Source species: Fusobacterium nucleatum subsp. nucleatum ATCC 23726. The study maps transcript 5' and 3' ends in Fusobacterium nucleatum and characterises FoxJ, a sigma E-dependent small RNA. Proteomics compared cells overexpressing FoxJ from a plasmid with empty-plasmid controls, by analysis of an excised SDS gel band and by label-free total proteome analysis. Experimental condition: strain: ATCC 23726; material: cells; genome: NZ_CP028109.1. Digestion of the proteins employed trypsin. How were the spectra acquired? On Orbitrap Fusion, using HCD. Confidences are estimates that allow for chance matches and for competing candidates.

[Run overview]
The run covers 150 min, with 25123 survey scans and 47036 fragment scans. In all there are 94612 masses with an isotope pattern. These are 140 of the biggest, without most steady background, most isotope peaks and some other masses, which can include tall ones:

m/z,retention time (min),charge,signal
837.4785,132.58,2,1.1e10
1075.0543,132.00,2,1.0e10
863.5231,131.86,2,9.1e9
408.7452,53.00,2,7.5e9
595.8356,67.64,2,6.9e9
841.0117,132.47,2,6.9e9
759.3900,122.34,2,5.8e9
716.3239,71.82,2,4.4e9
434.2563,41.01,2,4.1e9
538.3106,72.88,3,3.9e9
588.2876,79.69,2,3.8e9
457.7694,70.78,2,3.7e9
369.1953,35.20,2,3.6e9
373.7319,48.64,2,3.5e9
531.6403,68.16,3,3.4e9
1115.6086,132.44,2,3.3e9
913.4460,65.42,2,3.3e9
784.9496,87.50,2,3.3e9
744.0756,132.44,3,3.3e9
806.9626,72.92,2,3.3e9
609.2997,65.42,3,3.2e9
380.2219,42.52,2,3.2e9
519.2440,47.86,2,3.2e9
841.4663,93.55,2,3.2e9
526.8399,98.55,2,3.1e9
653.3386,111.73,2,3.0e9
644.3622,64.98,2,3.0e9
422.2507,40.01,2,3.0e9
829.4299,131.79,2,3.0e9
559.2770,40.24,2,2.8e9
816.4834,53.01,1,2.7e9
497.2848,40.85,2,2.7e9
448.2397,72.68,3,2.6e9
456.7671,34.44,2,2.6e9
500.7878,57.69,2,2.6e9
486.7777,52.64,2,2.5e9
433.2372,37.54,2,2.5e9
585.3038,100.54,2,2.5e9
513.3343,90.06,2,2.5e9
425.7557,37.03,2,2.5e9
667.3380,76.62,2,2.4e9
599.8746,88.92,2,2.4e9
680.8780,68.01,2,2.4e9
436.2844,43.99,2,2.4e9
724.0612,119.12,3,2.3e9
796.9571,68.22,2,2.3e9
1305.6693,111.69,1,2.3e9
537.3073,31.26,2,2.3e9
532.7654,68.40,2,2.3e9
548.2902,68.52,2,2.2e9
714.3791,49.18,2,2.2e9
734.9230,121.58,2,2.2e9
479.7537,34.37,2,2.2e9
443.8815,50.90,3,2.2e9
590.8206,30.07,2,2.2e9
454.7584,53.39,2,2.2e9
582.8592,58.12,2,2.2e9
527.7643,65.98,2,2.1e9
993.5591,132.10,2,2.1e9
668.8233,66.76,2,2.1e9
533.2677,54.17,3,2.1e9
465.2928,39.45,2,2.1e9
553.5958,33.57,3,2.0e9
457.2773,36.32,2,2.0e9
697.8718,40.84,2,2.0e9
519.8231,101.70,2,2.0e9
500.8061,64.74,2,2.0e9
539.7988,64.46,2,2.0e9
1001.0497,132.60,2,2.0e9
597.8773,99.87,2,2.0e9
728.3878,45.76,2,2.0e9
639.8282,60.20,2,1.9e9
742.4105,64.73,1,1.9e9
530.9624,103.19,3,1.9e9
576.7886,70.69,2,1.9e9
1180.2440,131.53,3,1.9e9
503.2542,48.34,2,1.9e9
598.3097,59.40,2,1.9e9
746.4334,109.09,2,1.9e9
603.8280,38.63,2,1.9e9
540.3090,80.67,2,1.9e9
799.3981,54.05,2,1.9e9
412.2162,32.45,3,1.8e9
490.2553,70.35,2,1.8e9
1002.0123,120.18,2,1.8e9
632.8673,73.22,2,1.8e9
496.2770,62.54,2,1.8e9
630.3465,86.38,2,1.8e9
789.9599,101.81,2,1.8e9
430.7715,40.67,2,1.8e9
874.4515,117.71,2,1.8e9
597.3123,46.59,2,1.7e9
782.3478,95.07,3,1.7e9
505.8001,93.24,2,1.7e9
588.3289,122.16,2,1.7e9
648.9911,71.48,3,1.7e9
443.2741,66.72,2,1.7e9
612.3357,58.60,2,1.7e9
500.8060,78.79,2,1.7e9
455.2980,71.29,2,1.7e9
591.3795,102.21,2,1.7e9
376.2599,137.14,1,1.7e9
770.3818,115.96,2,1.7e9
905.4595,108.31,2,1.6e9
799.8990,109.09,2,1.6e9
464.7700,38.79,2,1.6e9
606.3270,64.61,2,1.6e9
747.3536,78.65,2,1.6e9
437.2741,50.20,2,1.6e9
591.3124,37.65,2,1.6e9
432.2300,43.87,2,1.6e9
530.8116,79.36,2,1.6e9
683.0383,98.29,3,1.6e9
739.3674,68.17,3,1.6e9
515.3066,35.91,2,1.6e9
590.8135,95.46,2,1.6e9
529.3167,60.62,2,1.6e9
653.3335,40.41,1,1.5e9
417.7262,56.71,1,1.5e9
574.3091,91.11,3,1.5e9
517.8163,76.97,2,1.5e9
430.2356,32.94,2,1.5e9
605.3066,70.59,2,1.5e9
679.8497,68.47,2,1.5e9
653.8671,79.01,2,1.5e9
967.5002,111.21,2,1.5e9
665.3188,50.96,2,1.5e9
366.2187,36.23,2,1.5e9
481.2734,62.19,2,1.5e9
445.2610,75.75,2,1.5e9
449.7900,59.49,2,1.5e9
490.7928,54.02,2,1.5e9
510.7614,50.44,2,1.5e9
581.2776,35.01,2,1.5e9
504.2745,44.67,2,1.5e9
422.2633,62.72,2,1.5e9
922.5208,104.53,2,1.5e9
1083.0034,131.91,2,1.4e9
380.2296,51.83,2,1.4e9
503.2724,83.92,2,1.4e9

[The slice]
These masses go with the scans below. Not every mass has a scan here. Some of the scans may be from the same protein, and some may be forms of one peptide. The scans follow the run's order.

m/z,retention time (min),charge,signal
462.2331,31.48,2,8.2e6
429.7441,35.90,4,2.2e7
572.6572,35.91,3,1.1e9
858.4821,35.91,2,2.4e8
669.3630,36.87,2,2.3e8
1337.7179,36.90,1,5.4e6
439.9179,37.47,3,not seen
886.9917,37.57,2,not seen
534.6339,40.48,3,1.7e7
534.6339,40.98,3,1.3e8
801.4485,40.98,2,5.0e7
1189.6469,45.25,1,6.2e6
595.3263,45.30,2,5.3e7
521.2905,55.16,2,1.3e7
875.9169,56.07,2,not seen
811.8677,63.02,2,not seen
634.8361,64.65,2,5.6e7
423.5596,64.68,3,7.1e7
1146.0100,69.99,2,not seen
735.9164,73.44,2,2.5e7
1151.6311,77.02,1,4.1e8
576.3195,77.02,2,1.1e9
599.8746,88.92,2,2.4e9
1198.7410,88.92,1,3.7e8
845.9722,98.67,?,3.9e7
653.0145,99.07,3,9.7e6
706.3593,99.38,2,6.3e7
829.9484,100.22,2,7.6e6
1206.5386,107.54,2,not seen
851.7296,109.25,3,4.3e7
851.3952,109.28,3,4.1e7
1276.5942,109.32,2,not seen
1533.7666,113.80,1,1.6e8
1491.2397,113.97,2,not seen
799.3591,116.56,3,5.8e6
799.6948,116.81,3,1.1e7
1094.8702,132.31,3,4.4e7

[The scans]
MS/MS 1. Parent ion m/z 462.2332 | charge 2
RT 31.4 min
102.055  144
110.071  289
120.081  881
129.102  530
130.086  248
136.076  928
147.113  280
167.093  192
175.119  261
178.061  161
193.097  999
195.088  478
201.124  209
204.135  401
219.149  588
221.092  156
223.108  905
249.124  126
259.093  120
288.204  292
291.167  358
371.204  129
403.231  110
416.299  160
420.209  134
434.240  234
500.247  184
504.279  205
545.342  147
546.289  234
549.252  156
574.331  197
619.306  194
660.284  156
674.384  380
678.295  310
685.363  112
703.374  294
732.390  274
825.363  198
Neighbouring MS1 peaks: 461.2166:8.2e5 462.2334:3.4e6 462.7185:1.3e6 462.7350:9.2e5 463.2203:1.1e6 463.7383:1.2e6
What each peak is: 147.113 [y1], 204.135 [y2], 574.331 [y5], 703.374 [y6], 221.092 [b2], 129.102 [y1-18], 130.086 [y1-17], 685.363 [y6-18], 193.097 [a2], 371.204 [int. VRD], 500.247 [int. EVRD], 102.055 [Imm-E], 136.076 [Imm-Y]
Candidate peptides:
#1 GYEVRDGK | high
Protein: Large ribosomal subunit protein uL24 (rplX, Q8RIG6)

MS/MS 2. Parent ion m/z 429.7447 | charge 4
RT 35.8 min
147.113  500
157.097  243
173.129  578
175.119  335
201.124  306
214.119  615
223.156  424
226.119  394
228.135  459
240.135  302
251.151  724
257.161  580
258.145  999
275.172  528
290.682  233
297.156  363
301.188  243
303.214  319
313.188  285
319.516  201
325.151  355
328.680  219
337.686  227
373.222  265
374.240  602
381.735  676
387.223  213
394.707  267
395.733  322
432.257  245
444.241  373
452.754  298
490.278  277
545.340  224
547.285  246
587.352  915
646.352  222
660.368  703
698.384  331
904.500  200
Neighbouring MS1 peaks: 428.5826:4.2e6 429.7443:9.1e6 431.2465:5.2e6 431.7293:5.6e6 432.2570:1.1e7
What each peak is: 147.113 [y1], 275.172 [y2], 374.240 [y3], 587.352 [y6], 251.151 [b2], 395.733 [b7(2+)], 904.500 [b8], 452.754 [b8(2+)], 257.161 [y2-18], 258.145 [y2-17], 698.384 [y7-17], 337.686 [b6-17(2+)], 387.223 [b7-17(2+)], 444.241 [b8-17(2+)], 223.156 [a2], 157.097 [int. GV], 214.119 [int. VN], 226.119 [int. PQ], 228.135 [int. QV], 313.188 [int. KPS]
Candidate peptides:
#1 HLKPSQVNPQGGVVQK | fairly high
Protein: Large ribosomal subunit protein uL24 (rplX, Q8RIG6)

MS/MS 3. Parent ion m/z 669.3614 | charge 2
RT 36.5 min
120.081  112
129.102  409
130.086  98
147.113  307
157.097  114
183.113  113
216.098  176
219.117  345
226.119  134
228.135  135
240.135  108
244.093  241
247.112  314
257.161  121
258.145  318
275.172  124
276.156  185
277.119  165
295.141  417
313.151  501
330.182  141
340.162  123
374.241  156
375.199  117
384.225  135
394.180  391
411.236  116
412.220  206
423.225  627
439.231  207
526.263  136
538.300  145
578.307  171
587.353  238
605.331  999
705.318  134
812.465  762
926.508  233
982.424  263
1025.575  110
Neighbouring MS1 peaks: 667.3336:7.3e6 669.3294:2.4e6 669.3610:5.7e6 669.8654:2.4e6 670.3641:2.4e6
Compared with scan 2, the neutral mass is about 378.24 Da lighter. The peaks in common include scan 2's y1, y2, y3 and y6. Moved by the same mass: that scan's b8 to 526.263 (b5 here).
What each peak is: 147.113 [y1], 275.172 [y2], 374.241 [y3], 587.353 [y6], 812.465 [y8], 926.508 [y9], 1025.575 [y10], 313.151 [b3], 412.220 [b4], 526.263 [b5], 129.102 [y1-18], 130.086 [y1-17], 257.161 [y2-18], 258.145 [y2-17], 295.141 [b3-18], 157.097 [a2], 384.225 [a4], 340.162 [int. NPQ], 439.231 [int. QVNP], 538.300 [int. PQGGVV]
Candidate peptides:
#1 PSQVNPQGGVVQK | high
Protein: Large ribosomal subunit protein uL24 (rplX, Q8RIG6)

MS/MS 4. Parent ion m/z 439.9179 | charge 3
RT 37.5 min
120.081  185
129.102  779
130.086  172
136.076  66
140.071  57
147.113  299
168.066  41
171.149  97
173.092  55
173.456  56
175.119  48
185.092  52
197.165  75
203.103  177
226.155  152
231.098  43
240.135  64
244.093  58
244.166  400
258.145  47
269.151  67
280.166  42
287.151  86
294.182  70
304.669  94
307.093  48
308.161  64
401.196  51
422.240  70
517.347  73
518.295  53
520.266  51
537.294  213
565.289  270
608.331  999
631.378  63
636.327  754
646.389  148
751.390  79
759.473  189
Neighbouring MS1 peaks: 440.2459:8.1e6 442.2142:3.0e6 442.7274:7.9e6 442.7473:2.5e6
What each peak is: 147.113 [y1], 517.347 [y4], 646.389 [y5], 759.473 [y6], 231.098 [b2], 129.102 [y1-18], 130.086 [y1-17], 203.103 [a2]
Candidate peptides:
#1 TEAEKLELTRK | high
Protein: Uncharacterized protein (HMPREF0397_2094, D5RFV9)

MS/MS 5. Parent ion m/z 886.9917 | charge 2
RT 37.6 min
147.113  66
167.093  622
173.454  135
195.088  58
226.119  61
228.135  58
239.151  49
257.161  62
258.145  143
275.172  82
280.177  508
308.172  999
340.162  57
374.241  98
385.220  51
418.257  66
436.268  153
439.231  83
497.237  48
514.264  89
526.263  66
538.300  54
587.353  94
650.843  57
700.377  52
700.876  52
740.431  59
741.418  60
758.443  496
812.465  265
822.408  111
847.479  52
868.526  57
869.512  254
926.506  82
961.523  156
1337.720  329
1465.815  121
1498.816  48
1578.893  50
Compared with scan 2, the neutral mass is about 57.02 Da heavier. Recurring here: scan 2's y1, y2, y3 and y6. Shifted by that mass: that scan's b2 to 308.172, b8 to 961.523.
What each peak is: 147.113 [y1], 275.172 [y2], 374.241 [y3], 587.353 [y6], 812.465 [y8], 926.506 [y9], 1337.720 [y13], 1465.815 [y14], 1578.893 [y15], 308.172 [b2], 436.268 [b3], 847.479 [b7], 961.523 [b8], 650.843 [b12(2+)], 700.377 [b13(2+)], 1498.816 [b14], 257.161 [y2-18], 258.145 [y2-17], 418.257 [b3-18], 167.093 [a1], 280.177 [a2], 226.119 [int. PQ], 228.135 [int. QV], 340.162 [int. NPQ], 439.231 [int. QVNP], 526.263 [int. PSQVN], 538.300 [int. PQGGVV], 700.876 [b13(2+) isotope]
Candidate peptides:
#1 H(cam)LKPSQVNPQGGVVQK | fairly high
#2 (cam)-HLKPSQVNPQGGVVQK | very low
Protein: Large ribosomal subunit protein uL24 (rplX, Q8RIG6)

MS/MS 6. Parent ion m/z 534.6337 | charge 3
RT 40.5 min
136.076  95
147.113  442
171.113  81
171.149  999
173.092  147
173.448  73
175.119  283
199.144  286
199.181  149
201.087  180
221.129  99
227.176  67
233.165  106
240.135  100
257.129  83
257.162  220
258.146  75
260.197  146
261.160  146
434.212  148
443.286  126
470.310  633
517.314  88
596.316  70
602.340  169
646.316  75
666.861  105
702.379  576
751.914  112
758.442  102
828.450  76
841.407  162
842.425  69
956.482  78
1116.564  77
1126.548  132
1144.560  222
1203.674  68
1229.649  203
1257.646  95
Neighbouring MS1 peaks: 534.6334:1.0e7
What each peak is: 147.113 [y1], 260.197 [y2], 758.442 [y7], 1203.674 [y11], 602.340 [y11(2+)], 666.861 [y12(2+)], 702.379 [y13(2+)], 751.914 [y14(2+)], 199.144 [b2], 171.149 [a2], 171.113 [int. VA], 173.092 [int. AE-28], 201.087 [int. AE]
Candidate peptides:
#1 VVAETSTRPVNTSIK | high
Protein: ABC transporter, solute-binding protein (HMPREF0397_0709, D5RBX4)

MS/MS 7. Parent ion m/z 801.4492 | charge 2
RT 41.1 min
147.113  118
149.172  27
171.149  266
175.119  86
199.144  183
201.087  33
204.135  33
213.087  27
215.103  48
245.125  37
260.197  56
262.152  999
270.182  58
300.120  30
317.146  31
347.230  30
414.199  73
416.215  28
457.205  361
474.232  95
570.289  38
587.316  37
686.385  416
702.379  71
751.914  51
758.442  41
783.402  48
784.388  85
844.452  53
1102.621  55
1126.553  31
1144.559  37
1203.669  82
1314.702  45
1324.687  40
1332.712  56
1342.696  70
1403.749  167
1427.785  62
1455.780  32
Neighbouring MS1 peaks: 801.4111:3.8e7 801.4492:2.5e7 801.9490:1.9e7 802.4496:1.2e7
The same neutral mass as scan 6, at another charge. Shared peaks include that scan's b2, y1, y2, y7, y11, y13(2+) and y14(2+).
What each peak is: 147.113 [y1], 260.197 [y2], 347.230 [y3], 758.442 [y7], 1102.621 [y10], 1203.669 [y11], 1332.712 [y12], 1403.749 [y13], 702.379 [y13(2+)], 751.914 [y14(2+)], 199.144 [b2], 270.182 [b3], 844.452 [b8], 1342.696 [b13], 1455.780 [b14], 1314.702 [y12-18], 1324.687 [b13-18], 171.149 [a2], 1427.785 [a14], 416.215 [int. NTSI]
Candidate peptides:
#1 VVAETSTRPVNTSIK | high
Protein: ABC transporter, solute-binding protein (HMPREF0397_0709, D5RBX4)

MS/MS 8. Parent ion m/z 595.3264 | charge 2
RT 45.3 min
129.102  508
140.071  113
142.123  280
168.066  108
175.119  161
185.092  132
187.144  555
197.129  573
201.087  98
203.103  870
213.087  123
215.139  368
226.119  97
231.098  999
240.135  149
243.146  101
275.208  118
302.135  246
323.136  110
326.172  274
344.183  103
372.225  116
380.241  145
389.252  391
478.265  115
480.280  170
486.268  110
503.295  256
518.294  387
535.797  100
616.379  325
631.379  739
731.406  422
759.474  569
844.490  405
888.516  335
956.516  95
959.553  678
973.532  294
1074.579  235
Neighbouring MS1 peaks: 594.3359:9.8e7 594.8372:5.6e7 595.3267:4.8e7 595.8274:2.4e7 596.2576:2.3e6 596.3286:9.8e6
Compared with scan 4, the neutral mass is about 128.09 Da lighter. The peaks in common include scan 4's b2. Moved by the same mass: that scan's y4 to 389.252 (y3 here), y5 to 518.294 (y4 here), y6 to 631.379 (y5 here).
What each peak is: 175.119 [y1], 389.252 [y3], 518.294 [y4], 631.379 [y5], 759.474 [y6], 380.241 [y6(2+)], 888.516 [y7], 959.553 [y8], 480.280 [y8(2+)], 231.098 [b2], 302.135 [b3], 372.225 [y3-17], 535.797 [y9-18(2+)], 213.087 [b2-18], 203.103 [a2], 201.087 [int. EA]
Candidate peptides:
#1 TEAEKLELTR | high
Protein: Uncharacterized protein (HMPREF0397_2094, D5RFV9)
Likely interfering peptide: ITELDLNNKK (2+, m/z 594.34): 215.139 [b2], 275.208 [y2], 344.183 [b3], 503.295 [y4], 616.379 [y5], 731.406 [y6], 844.490 [y7], 973.532 [y8], 1074.579 [y9]

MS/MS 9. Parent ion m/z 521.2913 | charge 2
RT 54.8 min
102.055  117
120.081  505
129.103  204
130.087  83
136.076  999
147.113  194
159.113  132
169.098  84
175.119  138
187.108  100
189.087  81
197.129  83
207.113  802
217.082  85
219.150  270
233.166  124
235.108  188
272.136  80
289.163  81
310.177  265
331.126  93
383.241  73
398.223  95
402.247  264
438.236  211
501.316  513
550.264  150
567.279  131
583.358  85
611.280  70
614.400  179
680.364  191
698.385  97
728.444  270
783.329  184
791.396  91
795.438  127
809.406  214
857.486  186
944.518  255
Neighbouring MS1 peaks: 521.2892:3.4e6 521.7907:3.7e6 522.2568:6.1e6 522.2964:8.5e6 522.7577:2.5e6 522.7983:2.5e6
What each peak is: 147.113 [y1], 383.241 [y3], 583.358 [y5], 698.385 [y6], 795.438 [y7], 398.223 [y7(2+)], 129.103 [y1-18], 130.087 [y1-17], 219.150 [a2], 550.264 [int. PDSLH], 120.081 [Imm-F]
Candidate peptides:
#1 FVPDSLHVK | high
Protein: Large ribosomal subunit protein uL24 (rplX, Q8RIG6)
Likely interfering peptide: AYELEGAYK (2+, m/z 522.26): 235.108 [b2], 310.177 [y2], 438.236 [y4], 567.279 [y5], 680.364 [y6], 809.406 [y7]

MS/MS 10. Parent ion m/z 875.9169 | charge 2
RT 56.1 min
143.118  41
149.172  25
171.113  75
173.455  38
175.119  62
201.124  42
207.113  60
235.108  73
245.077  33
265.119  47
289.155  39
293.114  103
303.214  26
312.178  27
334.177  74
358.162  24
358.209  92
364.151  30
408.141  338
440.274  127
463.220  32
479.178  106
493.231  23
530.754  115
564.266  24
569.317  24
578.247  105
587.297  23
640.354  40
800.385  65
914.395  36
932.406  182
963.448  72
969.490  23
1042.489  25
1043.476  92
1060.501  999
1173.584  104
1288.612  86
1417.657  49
What each peak is: 303.214 [y2], 440.274 [y3], 569.317 [y4], 640.354 [y5], 800.385 [y6], 963.448 [y7], 1060.501 [y8], 530.754 [y8(2+)], 1173.584 [y9], 587.297 [y9(2+)], 1288.612 [y10], 1417.657 [y11], 171.113 [b2], 334.177 [b3], 463.220 [b4], 578.247 [b5], 1042.489 [y8-18], 1043.476 [y8-17], 143.118 [a2], 207.113 [int. AY-28], 235.108 [int. AY], 245.077 [int. ED], 265.119 [int. YE-28], 293.114 [int. YE], 358.162 [int. EDI], 364.151 [int. AYE], 408.141 [int. YED], 479.178 [int. AYED]
Candidate peptides:
#1 VAYEDIPYC(cam)AEHRK | high
Protein: ABC transporter, solute-binding protein (HMPREF0397_0709, D5RBX4)

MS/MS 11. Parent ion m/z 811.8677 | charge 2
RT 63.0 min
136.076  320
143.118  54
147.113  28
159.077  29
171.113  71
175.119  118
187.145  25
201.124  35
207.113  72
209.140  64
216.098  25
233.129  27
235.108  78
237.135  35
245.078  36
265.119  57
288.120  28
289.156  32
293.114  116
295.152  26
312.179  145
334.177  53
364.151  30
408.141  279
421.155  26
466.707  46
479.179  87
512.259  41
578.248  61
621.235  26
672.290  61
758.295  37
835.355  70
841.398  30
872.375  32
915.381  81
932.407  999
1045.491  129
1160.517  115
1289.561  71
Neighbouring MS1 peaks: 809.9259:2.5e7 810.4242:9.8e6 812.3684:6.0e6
Compared with scan 10, this peptide measures about 128.10 Da lighter. Recurring here: that scan's b2, b3 and b5. Shifted by that mass: scan 10's y2 to 175.119 (y1 here), y3 to 312.179 (y2 here), y5 to 512.259 (y4 here), y6 to 672.290 (y5 here), y7 to 835.355 (y6 here).
What each peak is: 175.119 [y1], 312.179 [y2], 512.259 [y4], 672.290 [y5], 835.355 [y6], 932.407 [y7], 466.707 [y7(2+)], 1045.491 [y8], 1160.517 [y9], 1289.561 [y10], 171.113 [b2], 334.177 [b3], 578.248 [b5], 295.152 [y2-17], 915.381 [y7-17], 143.118 [a2], 207.113 [int. AY-28], 235.108 [int. AY], 245.078 [int. ED], 265.119 [int. YE-28], 293.114 [int. YE], 364.151 [int. AYE], 408.141 [int. YED], 421.155 [int. PYC(cam)], 479.179 [int. AYED], 621.235 [int. PYC(cam)AE], 758.295 [int. PYC(cam)AEH], 136.076 [Imm-Y]
Candidate peptides:
#1 VAYEDIPYC(cam)AEHR | high
Protein: ABC transporter, solute-binding protein (HMPREF0397_0709, D5RBX4)

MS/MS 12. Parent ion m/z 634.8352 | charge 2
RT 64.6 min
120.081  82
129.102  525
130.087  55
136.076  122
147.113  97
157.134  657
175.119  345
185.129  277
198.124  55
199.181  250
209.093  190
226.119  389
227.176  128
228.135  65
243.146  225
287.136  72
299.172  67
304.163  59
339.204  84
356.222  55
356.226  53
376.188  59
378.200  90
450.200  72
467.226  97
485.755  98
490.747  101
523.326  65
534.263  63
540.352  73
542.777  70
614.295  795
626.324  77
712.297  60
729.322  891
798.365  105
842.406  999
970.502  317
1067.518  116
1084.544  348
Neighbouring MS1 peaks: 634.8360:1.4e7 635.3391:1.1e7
What each peak is: 175.119 [y1], 304.163 [y2], 467.226 [y3], 614.295 [y4], 729.322 [y5], 842.406 [y6], 970.502 [y7], 485.755 [y7(2+)], 1084.544 [y8], 542.777 [y8(2+)], 185.129 [b2], 299.172 [b3], 540.352 [b5], 287.136 [y2-17], 450.200 [y3-17], 712.297 [y5-17], 1067.518 [y8-17], 534.263 [y8-17(2+)], 523.326 [b5-17], 157.134 [a2], 626.324 [p-17(2+)], 228.135 [int. LN], 243.146 [int. NK], 376.188 [int. LDF], 120.081 [Imm-F], 136.076 [Imm-Y]
Candidate peptides:
#1 ALNKLDFYER | high
Protein: Uncharacterized protein (HMPREF0397_2094, D5RFV9)

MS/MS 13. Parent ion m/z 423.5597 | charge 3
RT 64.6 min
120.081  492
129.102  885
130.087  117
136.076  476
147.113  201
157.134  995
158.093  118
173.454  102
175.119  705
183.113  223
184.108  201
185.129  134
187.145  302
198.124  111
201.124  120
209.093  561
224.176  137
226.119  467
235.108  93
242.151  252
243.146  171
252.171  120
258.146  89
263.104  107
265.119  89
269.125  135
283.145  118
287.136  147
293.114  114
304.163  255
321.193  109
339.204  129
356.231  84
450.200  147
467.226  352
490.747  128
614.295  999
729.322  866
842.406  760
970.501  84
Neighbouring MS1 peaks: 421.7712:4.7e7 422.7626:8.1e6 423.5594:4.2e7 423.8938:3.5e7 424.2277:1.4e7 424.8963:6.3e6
Same neutral mass as scan 12, at another charge and at about the same time. Recurring here: scan 12's b2, y1, y2, y3, y4, y5, y6 and y7.
What each peak is: 175.119 [y1], 304.163 [y2], 467.226 [y3], 614.295 [y4], 729.322 [y5], 842.406 [y6], 970.501 [y7], 185.129 [b2], 158.093 [y1-17], 287.136 [y2-17], 450.200 [y3-17], 157.134 [a2], 235.108 [int. DF-28], 243.146 [int. NK], 263.104 [int. DF], 265.119 [int. YE-28], 293.114 [int. YE], 356.231 [int. LNK], 120.081 [Imm-F], 136.076 [Imm-Y]
Candidate peptides:
#1 ALNKLDFYER | high
Protein: Uncharacterized protein (HMPREF0397_2094, D5RFV9)

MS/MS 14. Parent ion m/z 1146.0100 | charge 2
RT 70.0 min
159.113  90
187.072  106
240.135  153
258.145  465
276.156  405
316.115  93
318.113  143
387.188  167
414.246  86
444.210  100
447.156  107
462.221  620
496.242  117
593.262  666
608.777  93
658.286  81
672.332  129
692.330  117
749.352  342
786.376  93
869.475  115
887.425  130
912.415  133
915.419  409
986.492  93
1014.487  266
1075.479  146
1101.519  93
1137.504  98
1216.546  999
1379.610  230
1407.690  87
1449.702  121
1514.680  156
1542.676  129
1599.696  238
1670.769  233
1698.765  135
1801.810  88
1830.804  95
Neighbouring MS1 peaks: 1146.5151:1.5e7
What each peak is: 276.156 [y2], 462.221 [y4], 593.262 [y5], 692.330 [y6], 749.352 [y7], 912.415 [y8], 1075.479 [y9], 258.145 [b3], 414.246 [b4], 672.332 [b6], 786.376 [b7], 915.419 [b8], 1014.487 [b9], 1101.519 [b10], 1216.546 [b11], 608.777 [b11(2+)], 1379.610 [b12], 1542.676 [b13], 1599.696 [b14], 1698.765 [b15], 387.188 [y3-18], 444.210 [y4-18], 240.135 [b3-18], 159.113 [a2], 887.425 [a8], 986.492 [a9], 1514.680 [a13], 1670.769 [a15], 1137.504 [p-17(2+)], 187.072 [int. GE], 316.115 [int. GEE], 318.113 [int. MGE], 447.156 [int. MGEE]
Candidate peptides:
#1 SVAREENEVSDYYGVMGEEK | high
Protein: Uncharacterized protein (HMPREF0397_2094, D5RFV9)

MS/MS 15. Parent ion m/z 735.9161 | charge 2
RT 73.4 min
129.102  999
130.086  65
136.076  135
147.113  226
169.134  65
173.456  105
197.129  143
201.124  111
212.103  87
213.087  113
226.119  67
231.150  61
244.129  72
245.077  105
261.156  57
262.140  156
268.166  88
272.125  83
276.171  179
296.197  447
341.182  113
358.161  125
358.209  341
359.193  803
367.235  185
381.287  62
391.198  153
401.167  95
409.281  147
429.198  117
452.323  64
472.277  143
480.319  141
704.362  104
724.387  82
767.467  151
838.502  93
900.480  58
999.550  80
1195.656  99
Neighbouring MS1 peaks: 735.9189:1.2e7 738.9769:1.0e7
What each peak is: -
Candidate peptides: not identified

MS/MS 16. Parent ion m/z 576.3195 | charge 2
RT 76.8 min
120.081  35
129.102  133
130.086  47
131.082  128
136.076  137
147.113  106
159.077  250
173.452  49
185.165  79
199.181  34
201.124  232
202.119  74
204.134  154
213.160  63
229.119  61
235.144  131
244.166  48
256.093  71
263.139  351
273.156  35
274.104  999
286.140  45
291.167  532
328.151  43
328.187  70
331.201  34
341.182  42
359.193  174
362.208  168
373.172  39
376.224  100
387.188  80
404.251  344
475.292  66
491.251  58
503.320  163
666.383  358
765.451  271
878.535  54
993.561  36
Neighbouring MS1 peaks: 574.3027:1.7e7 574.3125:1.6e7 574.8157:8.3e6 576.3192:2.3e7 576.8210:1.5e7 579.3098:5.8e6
What each peak is: 147.113 [y1], 204.134 [y2], 291.167 [y3], 404.251 [y4], 503.320 [y5], 666.383 [y6], 765.451 [y7], 878.535 [y8], 993.561 [y9], 159.077 [b2], 274.104 [b3], 387.188 [b4], 129.102 [y1-18], 130.086 [y1-17], 273.156 [y3-18], 256.093 [b3-18], 131.082 [a2], 359.193 [a4], 185.165 [int. IV-28], 201.124 [int. IS], 213.160 [int. IV], 229.119 [int. DI], 235.144 [int. VY-28], 263.139 [int. VY], 286.140 [int. GDI], 328.187 [int. DIV], 362.208 [int. VYV], 376.224 [int. IVY], 475.292 [int. IVYV], 491.251 [int. DIVY], 136.076 [Imm-Y]
Candidate peptides:
#1 TGDIVYVISGK | high
Protein: Large ribosomal subunit protein uL24 (rplX, Q8RIG6)

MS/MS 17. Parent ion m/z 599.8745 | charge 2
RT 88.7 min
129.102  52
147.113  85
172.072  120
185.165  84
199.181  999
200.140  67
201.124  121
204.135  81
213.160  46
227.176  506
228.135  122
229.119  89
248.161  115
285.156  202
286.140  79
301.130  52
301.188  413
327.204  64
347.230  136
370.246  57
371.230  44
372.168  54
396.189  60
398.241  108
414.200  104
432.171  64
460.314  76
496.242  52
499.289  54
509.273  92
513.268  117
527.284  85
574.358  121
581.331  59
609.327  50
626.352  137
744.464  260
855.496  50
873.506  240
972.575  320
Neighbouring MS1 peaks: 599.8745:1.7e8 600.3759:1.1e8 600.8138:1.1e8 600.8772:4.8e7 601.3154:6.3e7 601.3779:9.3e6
What each peak is: 147.113 [y1], 248.161 [y2], 347.230 [y3], 460.314 [y4], 574.358 [y5], 744.464 [y7], 873.506 [y8], 972.575 [y9], 227.176 [b2], 129.102 [y1-18], 855.496 [y8-18], 199.181 [a2], 185.165 [int. IV-28], 200.140 [int. IN-28], 201.124 [int. VT], 213.160 [int. IV], 228.135 [int. IN], 229.119 [int. VE], 285.156 [int. GIN], 286.140 [int. VEG], 327.204 [int. NIV], 398.241 [int. GINI], 414.200 [int. EGIN]
Candidate peptides:
#1 IIVEGINIVTK | high
Protein: Large ribosomal subunit protein uL24 (rplX, Q8RIG6)

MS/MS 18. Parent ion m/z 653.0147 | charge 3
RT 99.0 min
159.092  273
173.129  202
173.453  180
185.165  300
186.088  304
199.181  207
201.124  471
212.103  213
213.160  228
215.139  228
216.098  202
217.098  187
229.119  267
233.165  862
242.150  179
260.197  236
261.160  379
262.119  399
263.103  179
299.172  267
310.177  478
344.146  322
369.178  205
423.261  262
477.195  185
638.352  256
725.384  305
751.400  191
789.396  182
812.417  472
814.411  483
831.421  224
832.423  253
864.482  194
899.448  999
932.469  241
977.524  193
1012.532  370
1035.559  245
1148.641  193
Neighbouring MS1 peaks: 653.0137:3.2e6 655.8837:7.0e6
What each peak is: 310.177 [y2], 423.261 [y3], 638.352 [y5], 725.384 [y6], 812.417 [y7], 899.448 [y8], 1012.532 [y9], 261.160 [b2], 832.423 [b8], 814.411 [b8-18], 233.165 [a2], 173.129 [int. LS-28], 186.088 [int. GQ], 201.124 [int. LS], 215.139 [int. TI], 216.098 [int. SQ], 229.119 [int. LD], 242.150 [int. QL], 299.172 [int. IGQ]
Candidate peptides:
#1 FIGQLDGTILSSSSQIYK | high
Protein: ABC transporter, solute-binding protein (HMPREF0397_0709, D5RBX4)

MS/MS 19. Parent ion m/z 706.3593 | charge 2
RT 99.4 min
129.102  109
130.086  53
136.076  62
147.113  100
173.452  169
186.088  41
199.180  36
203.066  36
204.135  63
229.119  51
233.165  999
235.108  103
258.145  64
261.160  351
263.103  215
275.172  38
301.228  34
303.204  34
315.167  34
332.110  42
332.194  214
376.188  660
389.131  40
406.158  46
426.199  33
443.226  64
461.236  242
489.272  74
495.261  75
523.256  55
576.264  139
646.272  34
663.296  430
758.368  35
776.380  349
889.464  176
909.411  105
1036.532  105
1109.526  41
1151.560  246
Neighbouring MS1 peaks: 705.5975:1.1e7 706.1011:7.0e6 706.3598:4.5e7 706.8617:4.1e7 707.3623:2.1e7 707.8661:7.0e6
What each peak is: 147.113 [y1], 275.172 [y2], 332.194 [y3], 461.236 [y4], 576.264 [y5], 663.296 [y6], 776.380 [y7], 889.464 [y8], 1036.532 [y9], 1151.560 [y10], 261.160 [b2], 376.188 [b3], 523.256 [b4], 129.102 [y1-18], 130.086 [y1-17], 258.145 [y2-17], 315.167 [y3-17], 443.226 [y4-18], 646.272 [y6-17], 758.368 [y7-18], 233.165 [a2], 495.261 [a4], 186.088 [int. GQ], 203.066 [int. SD], 229.119 [int. ID], 235.108 [int. DF-28], 263.103 [int. DF], 332.110 [int. SDE], 389.131 [int. SDEG], 489.272 [int. IDFL]
Candidate peptides:
#1 FIDFLISDEGQK | high
Protein: ABC transporter, solute-binding protein (HMPREF0397_0709, D5RBX4)

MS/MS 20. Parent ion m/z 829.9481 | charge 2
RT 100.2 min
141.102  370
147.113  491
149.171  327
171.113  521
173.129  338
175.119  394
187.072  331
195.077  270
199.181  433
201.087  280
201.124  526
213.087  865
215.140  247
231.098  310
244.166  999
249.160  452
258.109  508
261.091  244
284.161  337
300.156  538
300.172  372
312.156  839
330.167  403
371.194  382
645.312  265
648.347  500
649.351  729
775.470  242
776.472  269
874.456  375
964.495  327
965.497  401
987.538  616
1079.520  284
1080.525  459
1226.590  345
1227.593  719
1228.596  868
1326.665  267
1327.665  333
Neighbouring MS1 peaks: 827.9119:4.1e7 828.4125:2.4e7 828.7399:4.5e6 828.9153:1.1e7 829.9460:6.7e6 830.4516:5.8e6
What each peak is: 147.113 [y1], 244.166 [y2], 874.456 [y8], 987.538 [y9], 171.113 [b2], 300.156 [b3], 371.194 [b4], 258.109 [int. GEA], 312.156 [int. DVP], 330.167 [int. DLT]
Candidate peptides:
#1 LGEASTIIDLTSDVPK | fairly high
Protein: L-threonylcarbamoyladenylate synthase (sua, D5RDG0)

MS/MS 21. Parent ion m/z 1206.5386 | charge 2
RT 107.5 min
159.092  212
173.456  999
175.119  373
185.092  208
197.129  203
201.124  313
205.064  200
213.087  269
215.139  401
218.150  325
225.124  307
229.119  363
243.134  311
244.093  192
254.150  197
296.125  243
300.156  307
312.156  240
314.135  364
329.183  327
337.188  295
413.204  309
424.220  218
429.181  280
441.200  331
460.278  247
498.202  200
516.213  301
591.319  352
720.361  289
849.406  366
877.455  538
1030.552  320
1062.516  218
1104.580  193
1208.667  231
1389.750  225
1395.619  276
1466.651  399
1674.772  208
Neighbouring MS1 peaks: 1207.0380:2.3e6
What each peak is: 218.150 [y2], 460.278 [y4], 591.319 [y5], 720.361 [y6], 849.406 [y7], 1062.516 [y9], 1395.619 [y12], 1466.651 [y13], 243.134 [b2], 300.156 [b3], 201.124 [y2-17], 329.183 [y3-18], 225.124 [b2-18], 429.181 [b4-18], 516.213 [b5-18], 215.139 [a2], 185.092 [int. SP], 205.064 [int. GM(ox)], 229.119 [int. EV], 296.125 [int. PSE-18], 314.135 [int. PSE], 413.204 [int. PSEV]
Candidate peptides:
#1 ELGM(ox)SPSEVASMDNVEEMLEAK | fairly high
Protein: Uncharacterized protein (HMPREF0397_2094, D5RFV9)

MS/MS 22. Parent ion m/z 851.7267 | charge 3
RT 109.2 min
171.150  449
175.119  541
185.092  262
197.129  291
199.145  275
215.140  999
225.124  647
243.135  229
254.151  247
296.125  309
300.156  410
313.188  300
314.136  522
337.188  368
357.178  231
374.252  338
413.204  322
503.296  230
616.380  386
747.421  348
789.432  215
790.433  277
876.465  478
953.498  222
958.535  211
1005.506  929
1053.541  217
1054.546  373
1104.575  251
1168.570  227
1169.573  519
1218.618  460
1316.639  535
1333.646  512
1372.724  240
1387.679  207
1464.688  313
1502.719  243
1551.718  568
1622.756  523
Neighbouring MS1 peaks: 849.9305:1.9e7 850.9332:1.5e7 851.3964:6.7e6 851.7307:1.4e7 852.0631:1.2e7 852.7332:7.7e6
What each peak is: 175.119 [y1], 374.252 [y3], 503.296 [y4], 616.380 [y5], 747.421 [y6], 876.465 [y7], 1005.506 [y8], 1104.575 [y9], 1218.618 [y10], 1333.646 [y11], 1464.688 [y12], 1551.718 [y13], 1622.756 [y14], 243.135 [b2], 300.156 [b3], 225.124 [b2-18], 215.140 [a2], 185.092 [int. SP], 296.125 [int. PSE-18], 314.136 [int. PSE], 413.204 [int. PSEV]
Candidate peptides:
#1 ELGMSPSEVASMDNVEEMLEAKR isolated at M+1 | high
Protein: Uncharacterized protein (HMPREF0397_2094, D5RFV9)

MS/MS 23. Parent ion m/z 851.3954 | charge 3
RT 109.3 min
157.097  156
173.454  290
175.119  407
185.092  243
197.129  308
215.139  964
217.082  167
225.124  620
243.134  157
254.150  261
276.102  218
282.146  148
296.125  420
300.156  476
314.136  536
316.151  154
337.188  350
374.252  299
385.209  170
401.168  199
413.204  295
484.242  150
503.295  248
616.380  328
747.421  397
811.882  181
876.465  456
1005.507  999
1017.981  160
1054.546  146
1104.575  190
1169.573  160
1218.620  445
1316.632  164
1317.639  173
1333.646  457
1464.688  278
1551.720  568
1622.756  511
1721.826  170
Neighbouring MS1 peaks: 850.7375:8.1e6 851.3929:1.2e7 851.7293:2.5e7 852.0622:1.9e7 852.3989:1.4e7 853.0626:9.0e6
What each peak is: 175.119 [y1], 374.252 [y3], 503.295 [y4], 616.380 [y5], 747.421 [y6], 876.465 [y7], 1005.507 [y8], 1104.575 [y9], 1218.620 [y10], 1333.646 [y11], 1464.688 [y12], 1551.720 [y13], 1622.756 [y14], 811.882 [y14(2+)], 1721.826 [y15], 1017.981 [y18(2+)], 243.134 [b2], 300.156 [b3], 225.124 [b2-18], 282.146 [b3-18], 215.139 [a2], 157.097 [int. SP-28], 185.092 [int. SP], 217.082 [int. SE], 276.102 [int. GMS], 296.125 [int. PSE-18], 314.136 [int. PSE], 316.151 [int. SEV], 401.168 [int. SPSE], 413.204 [int. PSEV], 484.242 [int. PSEVA]
Candidate peptides:
#1 ELGMSPSEVASMDNVEEMLEAKR | high
Protein: Uncharacterized protein (HMPREF0397_2094, D5RFV9)

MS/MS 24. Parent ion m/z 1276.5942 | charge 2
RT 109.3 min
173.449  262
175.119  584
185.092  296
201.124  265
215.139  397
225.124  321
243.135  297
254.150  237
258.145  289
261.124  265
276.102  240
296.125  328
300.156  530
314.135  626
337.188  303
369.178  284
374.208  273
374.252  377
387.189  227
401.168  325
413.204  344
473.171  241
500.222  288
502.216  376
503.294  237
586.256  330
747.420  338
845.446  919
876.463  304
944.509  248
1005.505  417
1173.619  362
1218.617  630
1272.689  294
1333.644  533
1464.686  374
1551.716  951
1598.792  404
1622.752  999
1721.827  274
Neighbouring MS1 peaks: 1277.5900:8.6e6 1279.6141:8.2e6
Same neutral mass as scan 23, in a different charge state and at about the same time. Shared peaks include that scan's y7, y8, y10, y11, y12, y13, y14 and y15.
What each peak is: 175.119 [y1], 374.252 [y3], 503.294 [y4], 747.420 [y6], 876.463 [y7], 1005.505 [y8], 1218.617 [y10], 1333.644 [y11], 1464.686 [y12], 1551.716 [y13], 1622.752 [y14], 1721.827 [y15], 243.135 [b2], 300.156 [b3], 225.124 [b2-18], 500.222 [b5-18], 215.139 [a2], 185.092 [int. SP], 258.145 [int. VAS], 276.102 [int. GMS], 296.125 [int. PSE-18], 314.135 [int. PSE], 387.189 [int. SEVA], 401.168 [int. SPSE], 413.204 [int. PSEV]
Candidate peptides:
#1 ELGMSPSEVASMDNVEEMLEAKR | fairly high
Protein: Uncharacterized protein (HMPREF0397_2094, D5RFV9)

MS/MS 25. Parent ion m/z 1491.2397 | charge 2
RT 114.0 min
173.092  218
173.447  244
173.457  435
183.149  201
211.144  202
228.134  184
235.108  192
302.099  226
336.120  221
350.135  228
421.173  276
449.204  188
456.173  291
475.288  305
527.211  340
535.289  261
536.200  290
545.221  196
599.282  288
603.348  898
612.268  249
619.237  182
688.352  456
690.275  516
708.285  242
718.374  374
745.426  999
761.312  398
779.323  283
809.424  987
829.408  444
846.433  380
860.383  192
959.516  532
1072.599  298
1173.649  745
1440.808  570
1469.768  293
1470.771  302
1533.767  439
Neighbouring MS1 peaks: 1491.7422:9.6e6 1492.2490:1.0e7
What each peak is: 475.288 [y4], 603.348 [y6], 718.374 [y7], 846.433 [y8], 959.516 [y9], 1072.599 [y10], 1173.649 [y11], 1440.808 [y14], 173.092 [b2], 545.221 [b6], 708.285 [b7], 779.323 [b8], 829.408 [y8-17], 527.211 [b6-18], 690.275 [b7-18], 761.312 [b8-18], 860.383 [b9-18], 228.134 [int. NL], 235.108 [int. YA], 302.099 [int. DGE], 350.135 [int. GEY], 421.173 [int. GEYA]
Candidate peptides:
#1 ATADGEYAVGVTYENPAVTLLQDGATNLK | fairly high
Protein: ABC transporter, solute-binding protein (HMPREF0397_0709, D5RBX4)

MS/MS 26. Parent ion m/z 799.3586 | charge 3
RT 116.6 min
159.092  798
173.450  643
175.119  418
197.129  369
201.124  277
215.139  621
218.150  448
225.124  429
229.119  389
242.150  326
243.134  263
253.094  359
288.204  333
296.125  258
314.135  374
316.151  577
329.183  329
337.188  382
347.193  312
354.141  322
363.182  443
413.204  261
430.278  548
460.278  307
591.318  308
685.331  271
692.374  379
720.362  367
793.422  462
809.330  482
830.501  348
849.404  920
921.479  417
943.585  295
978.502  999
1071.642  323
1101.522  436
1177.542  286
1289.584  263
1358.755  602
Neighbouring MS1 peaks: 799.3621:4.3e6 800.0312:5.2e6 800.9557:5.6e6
Against scan 21, the neutral mass is about 16.01 Da lighter. Recurring here: scan 21's b2, y2, y4, y5, y6 and y7.
What each peak is: 218.150 [y2], 347.193 [y3], 460.278 [y4], 591.318 [y5], 720.362 [y6], 849.404 [y7], 1177.542 [y10], 243.134 [b2], 201.124 [y2-17], 329.183 [y3-18], 225.124 [b2-18], 215.139 [a2], 296.125 [int. PSE-18], 314.135 [int. PSE], 316.151 [int. SEV], 413.204 [int. PSEV]
Candidate peptides:
#1 ELGMSPSEVASMDNVEEMLEAK | fairly high
Protein: Uncharacterized protein (HMPREF0397_2094, D5RFV9)

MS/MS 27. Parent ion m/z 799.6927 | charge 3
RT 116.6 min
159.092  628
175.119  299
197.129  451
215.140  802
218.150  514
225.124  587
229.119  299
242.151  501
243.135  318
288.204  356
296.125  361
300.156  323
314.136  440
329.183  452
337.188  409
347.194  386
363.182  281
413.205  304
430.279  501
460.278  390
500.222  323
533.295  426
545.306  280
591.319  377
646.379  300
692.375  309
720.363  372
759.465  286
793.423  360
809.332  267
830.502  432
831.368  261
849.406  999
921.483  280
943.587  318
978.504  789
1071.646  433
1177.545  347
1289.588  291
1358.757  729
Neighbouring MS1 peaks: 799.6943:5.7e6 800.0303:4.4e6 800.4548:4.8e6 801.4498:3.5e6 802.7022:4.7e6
What each peak is: 218.150 [y2], 347.194 [y3], 460.278 [y4], 591.319 [y5], 720.363 [y6], 849.406 [y7], 1177.545 [y10], 243.135 [b2], 300.156 [b3], 329.183 [y3-18], 225.124 [b2-18], 500.222 [b5-18], 215.140 [a2], 296.125 [int. PSE-18], 314.136 [int. PSE], 413.205 [int. PSEV]
Candidate peptides:
#1 ELGMSPSEVASMDNVEEMLEAK isolated at M+1 | fairly high
Protein: Uncharacterized protein (HMPREF0397_2094, D5RFV9)

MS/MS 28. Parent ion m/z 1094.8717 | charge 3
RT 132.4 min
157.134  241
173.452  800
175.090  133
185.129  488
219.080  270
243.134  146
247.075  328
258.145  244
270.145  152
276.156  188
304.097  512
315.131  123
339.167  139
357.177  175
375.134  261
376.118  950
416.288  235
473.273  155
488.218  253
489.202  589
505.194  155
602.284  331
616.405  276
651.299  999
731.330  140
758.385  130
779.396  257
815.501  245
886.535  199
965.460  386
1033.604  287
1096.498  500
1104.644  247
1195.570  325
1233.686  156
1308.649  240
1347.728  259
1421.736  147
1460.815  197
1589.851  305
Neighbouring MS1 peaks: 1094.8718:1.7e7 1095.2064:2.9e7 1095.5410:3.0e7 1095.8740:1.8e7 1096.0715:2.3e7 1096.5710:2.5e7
What each peak is: 276.156 [y2], 651.299 [y5], 779.396 [y6], 965.460 [y8], 1096.498 [y9], 1195.570 [y10], 1308.649 [y11], 1421.736 [y12], 185.129 [b2], 488.218 [b5], 258.145 [y2-18], 157.134 [a2], 270.145 [int. PTA], 304.097 [int. MGD], 357.177 [int. PTAS], 375.134 [int. AMGD], 505.194 [int. PYDE]
Candidate peptides:
#1 IAMGDPTASSSAIAELTNMLLVMGEKPYDEK | fairly high
Protein: ABC transporter, solute-binding protein (HMPREF0397_0709, D5RBX4)

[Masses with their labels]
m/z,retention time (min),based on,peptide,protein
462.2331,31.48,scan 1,GYEVRDGK,rplX
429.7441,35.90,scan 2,HLKPSQVNPQGGVVQK,rplX
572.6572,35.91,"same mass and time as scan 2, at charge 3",HLKPSQVNPQGGVVQK,rplX
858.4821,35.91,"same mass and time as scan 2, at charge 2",HLKPSQVNPQGGVVQK,rplX
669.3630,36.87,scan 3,PSQVNPQGGVVQK,rplX
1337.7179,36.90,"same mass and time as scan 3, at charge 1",PSQVNPQGGVVQK,rplX
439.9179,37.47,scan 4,TEAEKLELTRK,Uncharacterized protein (D5RFV9)
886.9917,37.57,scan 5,H(cam)LKPSQVNPQGGVVQK (site uncertain),rplX
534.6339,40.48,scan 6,VVAETSTRPVNTSIK,"ABC transporter, solute-binding protein (D5RBX4)"
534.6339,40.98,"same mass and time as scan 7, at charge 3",VVAETSTRPVNTSIK,"ABC transporter, solute-binding protein (D5RBX4)"
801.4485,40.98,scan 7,VVAETSTRPVNTSIK,"ABC transporter, solute-binding protein (D5RBX4)"
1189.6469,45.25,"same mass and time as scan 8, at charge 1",TEAEKLELTR,Uncharacterized protein (D5RFV9)
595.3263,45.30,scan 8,TEAEKLELTR,Uncharacterized protein (D5RFV9)
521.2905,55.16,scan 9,FVPDSLHVK,rplX
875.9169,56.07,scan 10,VAYEDIPYC(cam)AEHRK,"ABC transporter, solute-binding protein (D5RBX4)"
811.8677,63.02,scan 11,VAYEDIPYC(cam)AEHR,"ABC transporter, solute-binding protein (D5RBX4)"
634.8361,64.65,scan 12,ALNKLDFYER,Uncharacterized protein (D5RFV9)
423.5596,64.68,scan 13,ALNKLDFYER,Uncharacterized protein (D5RFV9)
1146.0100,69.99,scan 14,SVAREENEVSDYYGVMGEEK,Uncharacterized protein (D5RFV9)
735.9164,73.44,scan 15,no label,-
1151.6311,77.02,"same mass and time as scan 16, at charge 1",TGDIVYVISGK,rplX
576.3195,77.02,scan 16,TGDIVYVISGK,rplX
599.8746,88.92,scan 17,IIVEGINIVTK,rplX
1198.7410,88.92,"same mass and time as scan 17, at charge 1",IIVEGINIVTK,rplX
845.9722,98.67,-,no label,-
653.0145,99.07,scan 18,FIGQLDGTILSSSSQIYK,"ABC transporter, solute-binding protein (D5RBX4)"
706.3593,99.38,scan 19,FIDFLISDEGQK,"ABC transporter, solute-binding protein (D5RBX4)"
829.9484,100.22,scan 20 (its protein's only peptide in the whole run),LGEASTIIDLTSDVPK,sua (rests on one peptide)
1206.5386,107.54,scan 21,ELGM(ox)SPSEVASMDNVEEMLEAK,Uncharacterized protein (D5RFV9)
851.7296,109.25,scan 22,ELGMSPSEVASMDNVEEMLEAKR isolated at M+1,Uncharacterized protein (D5RFV9)
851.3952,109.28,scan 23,ELGMSPSEVASMDNVEEMLEAKR,Uncharacterized protein (D5RFV9)
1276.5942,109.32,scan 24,ELGMSPSEVASMDNVEEMLEAKR,Uncharacterized protein (D5RFV9)
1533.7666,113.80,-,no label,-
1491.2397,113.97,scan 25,ATADGEYAVGVTYENPAVTLLQDGATNLK,"ABC transporter, solute-binding protein (D5RBX4)"
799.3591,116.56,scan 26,ELGMSPSEVASMDNVEEMLEAK,Uncharacterized protein (D5RFV9)
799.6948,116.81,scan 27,ELGMSPSEVASMDNVEEMLEAK isolated at M+1,Uncharacterized protein (D5RFV9)
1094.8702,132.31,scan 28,IAMGDPTASSSAIAELTNMLLVMGEKPYDEK,"ABC transporter, solute-binding protein (D5RBX4)"

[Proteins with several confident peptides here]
- Scans 1, 2, 3, 5, 9, 16 and 17: 6 peptides of Large ribosomal subunit protein uL24 (rplX, Q8RIG6). These scans cover residues 8-27, 45-71 and 94-101 of its 113 residues.
- Scans 4, 8, 12, 13, 14, 21, 22, 23, 24, 26 and 27: 6 peptides of Uncharacterized protein (HMPREF0397_2094, D5RFV9). These scans cover residues 68-90, 98-108, 110-119 and 123-142 of its 179 residues.
- Scans 6, 7, 10, 11, 18, 19, 25 and 28: 7 peptides of ABC transporter, solute-binding protein (HMPREF0397_0709, D5RBX4). These scans cover residues 173-203, 211-257, 287-313 and 327-340 of its 352 residues.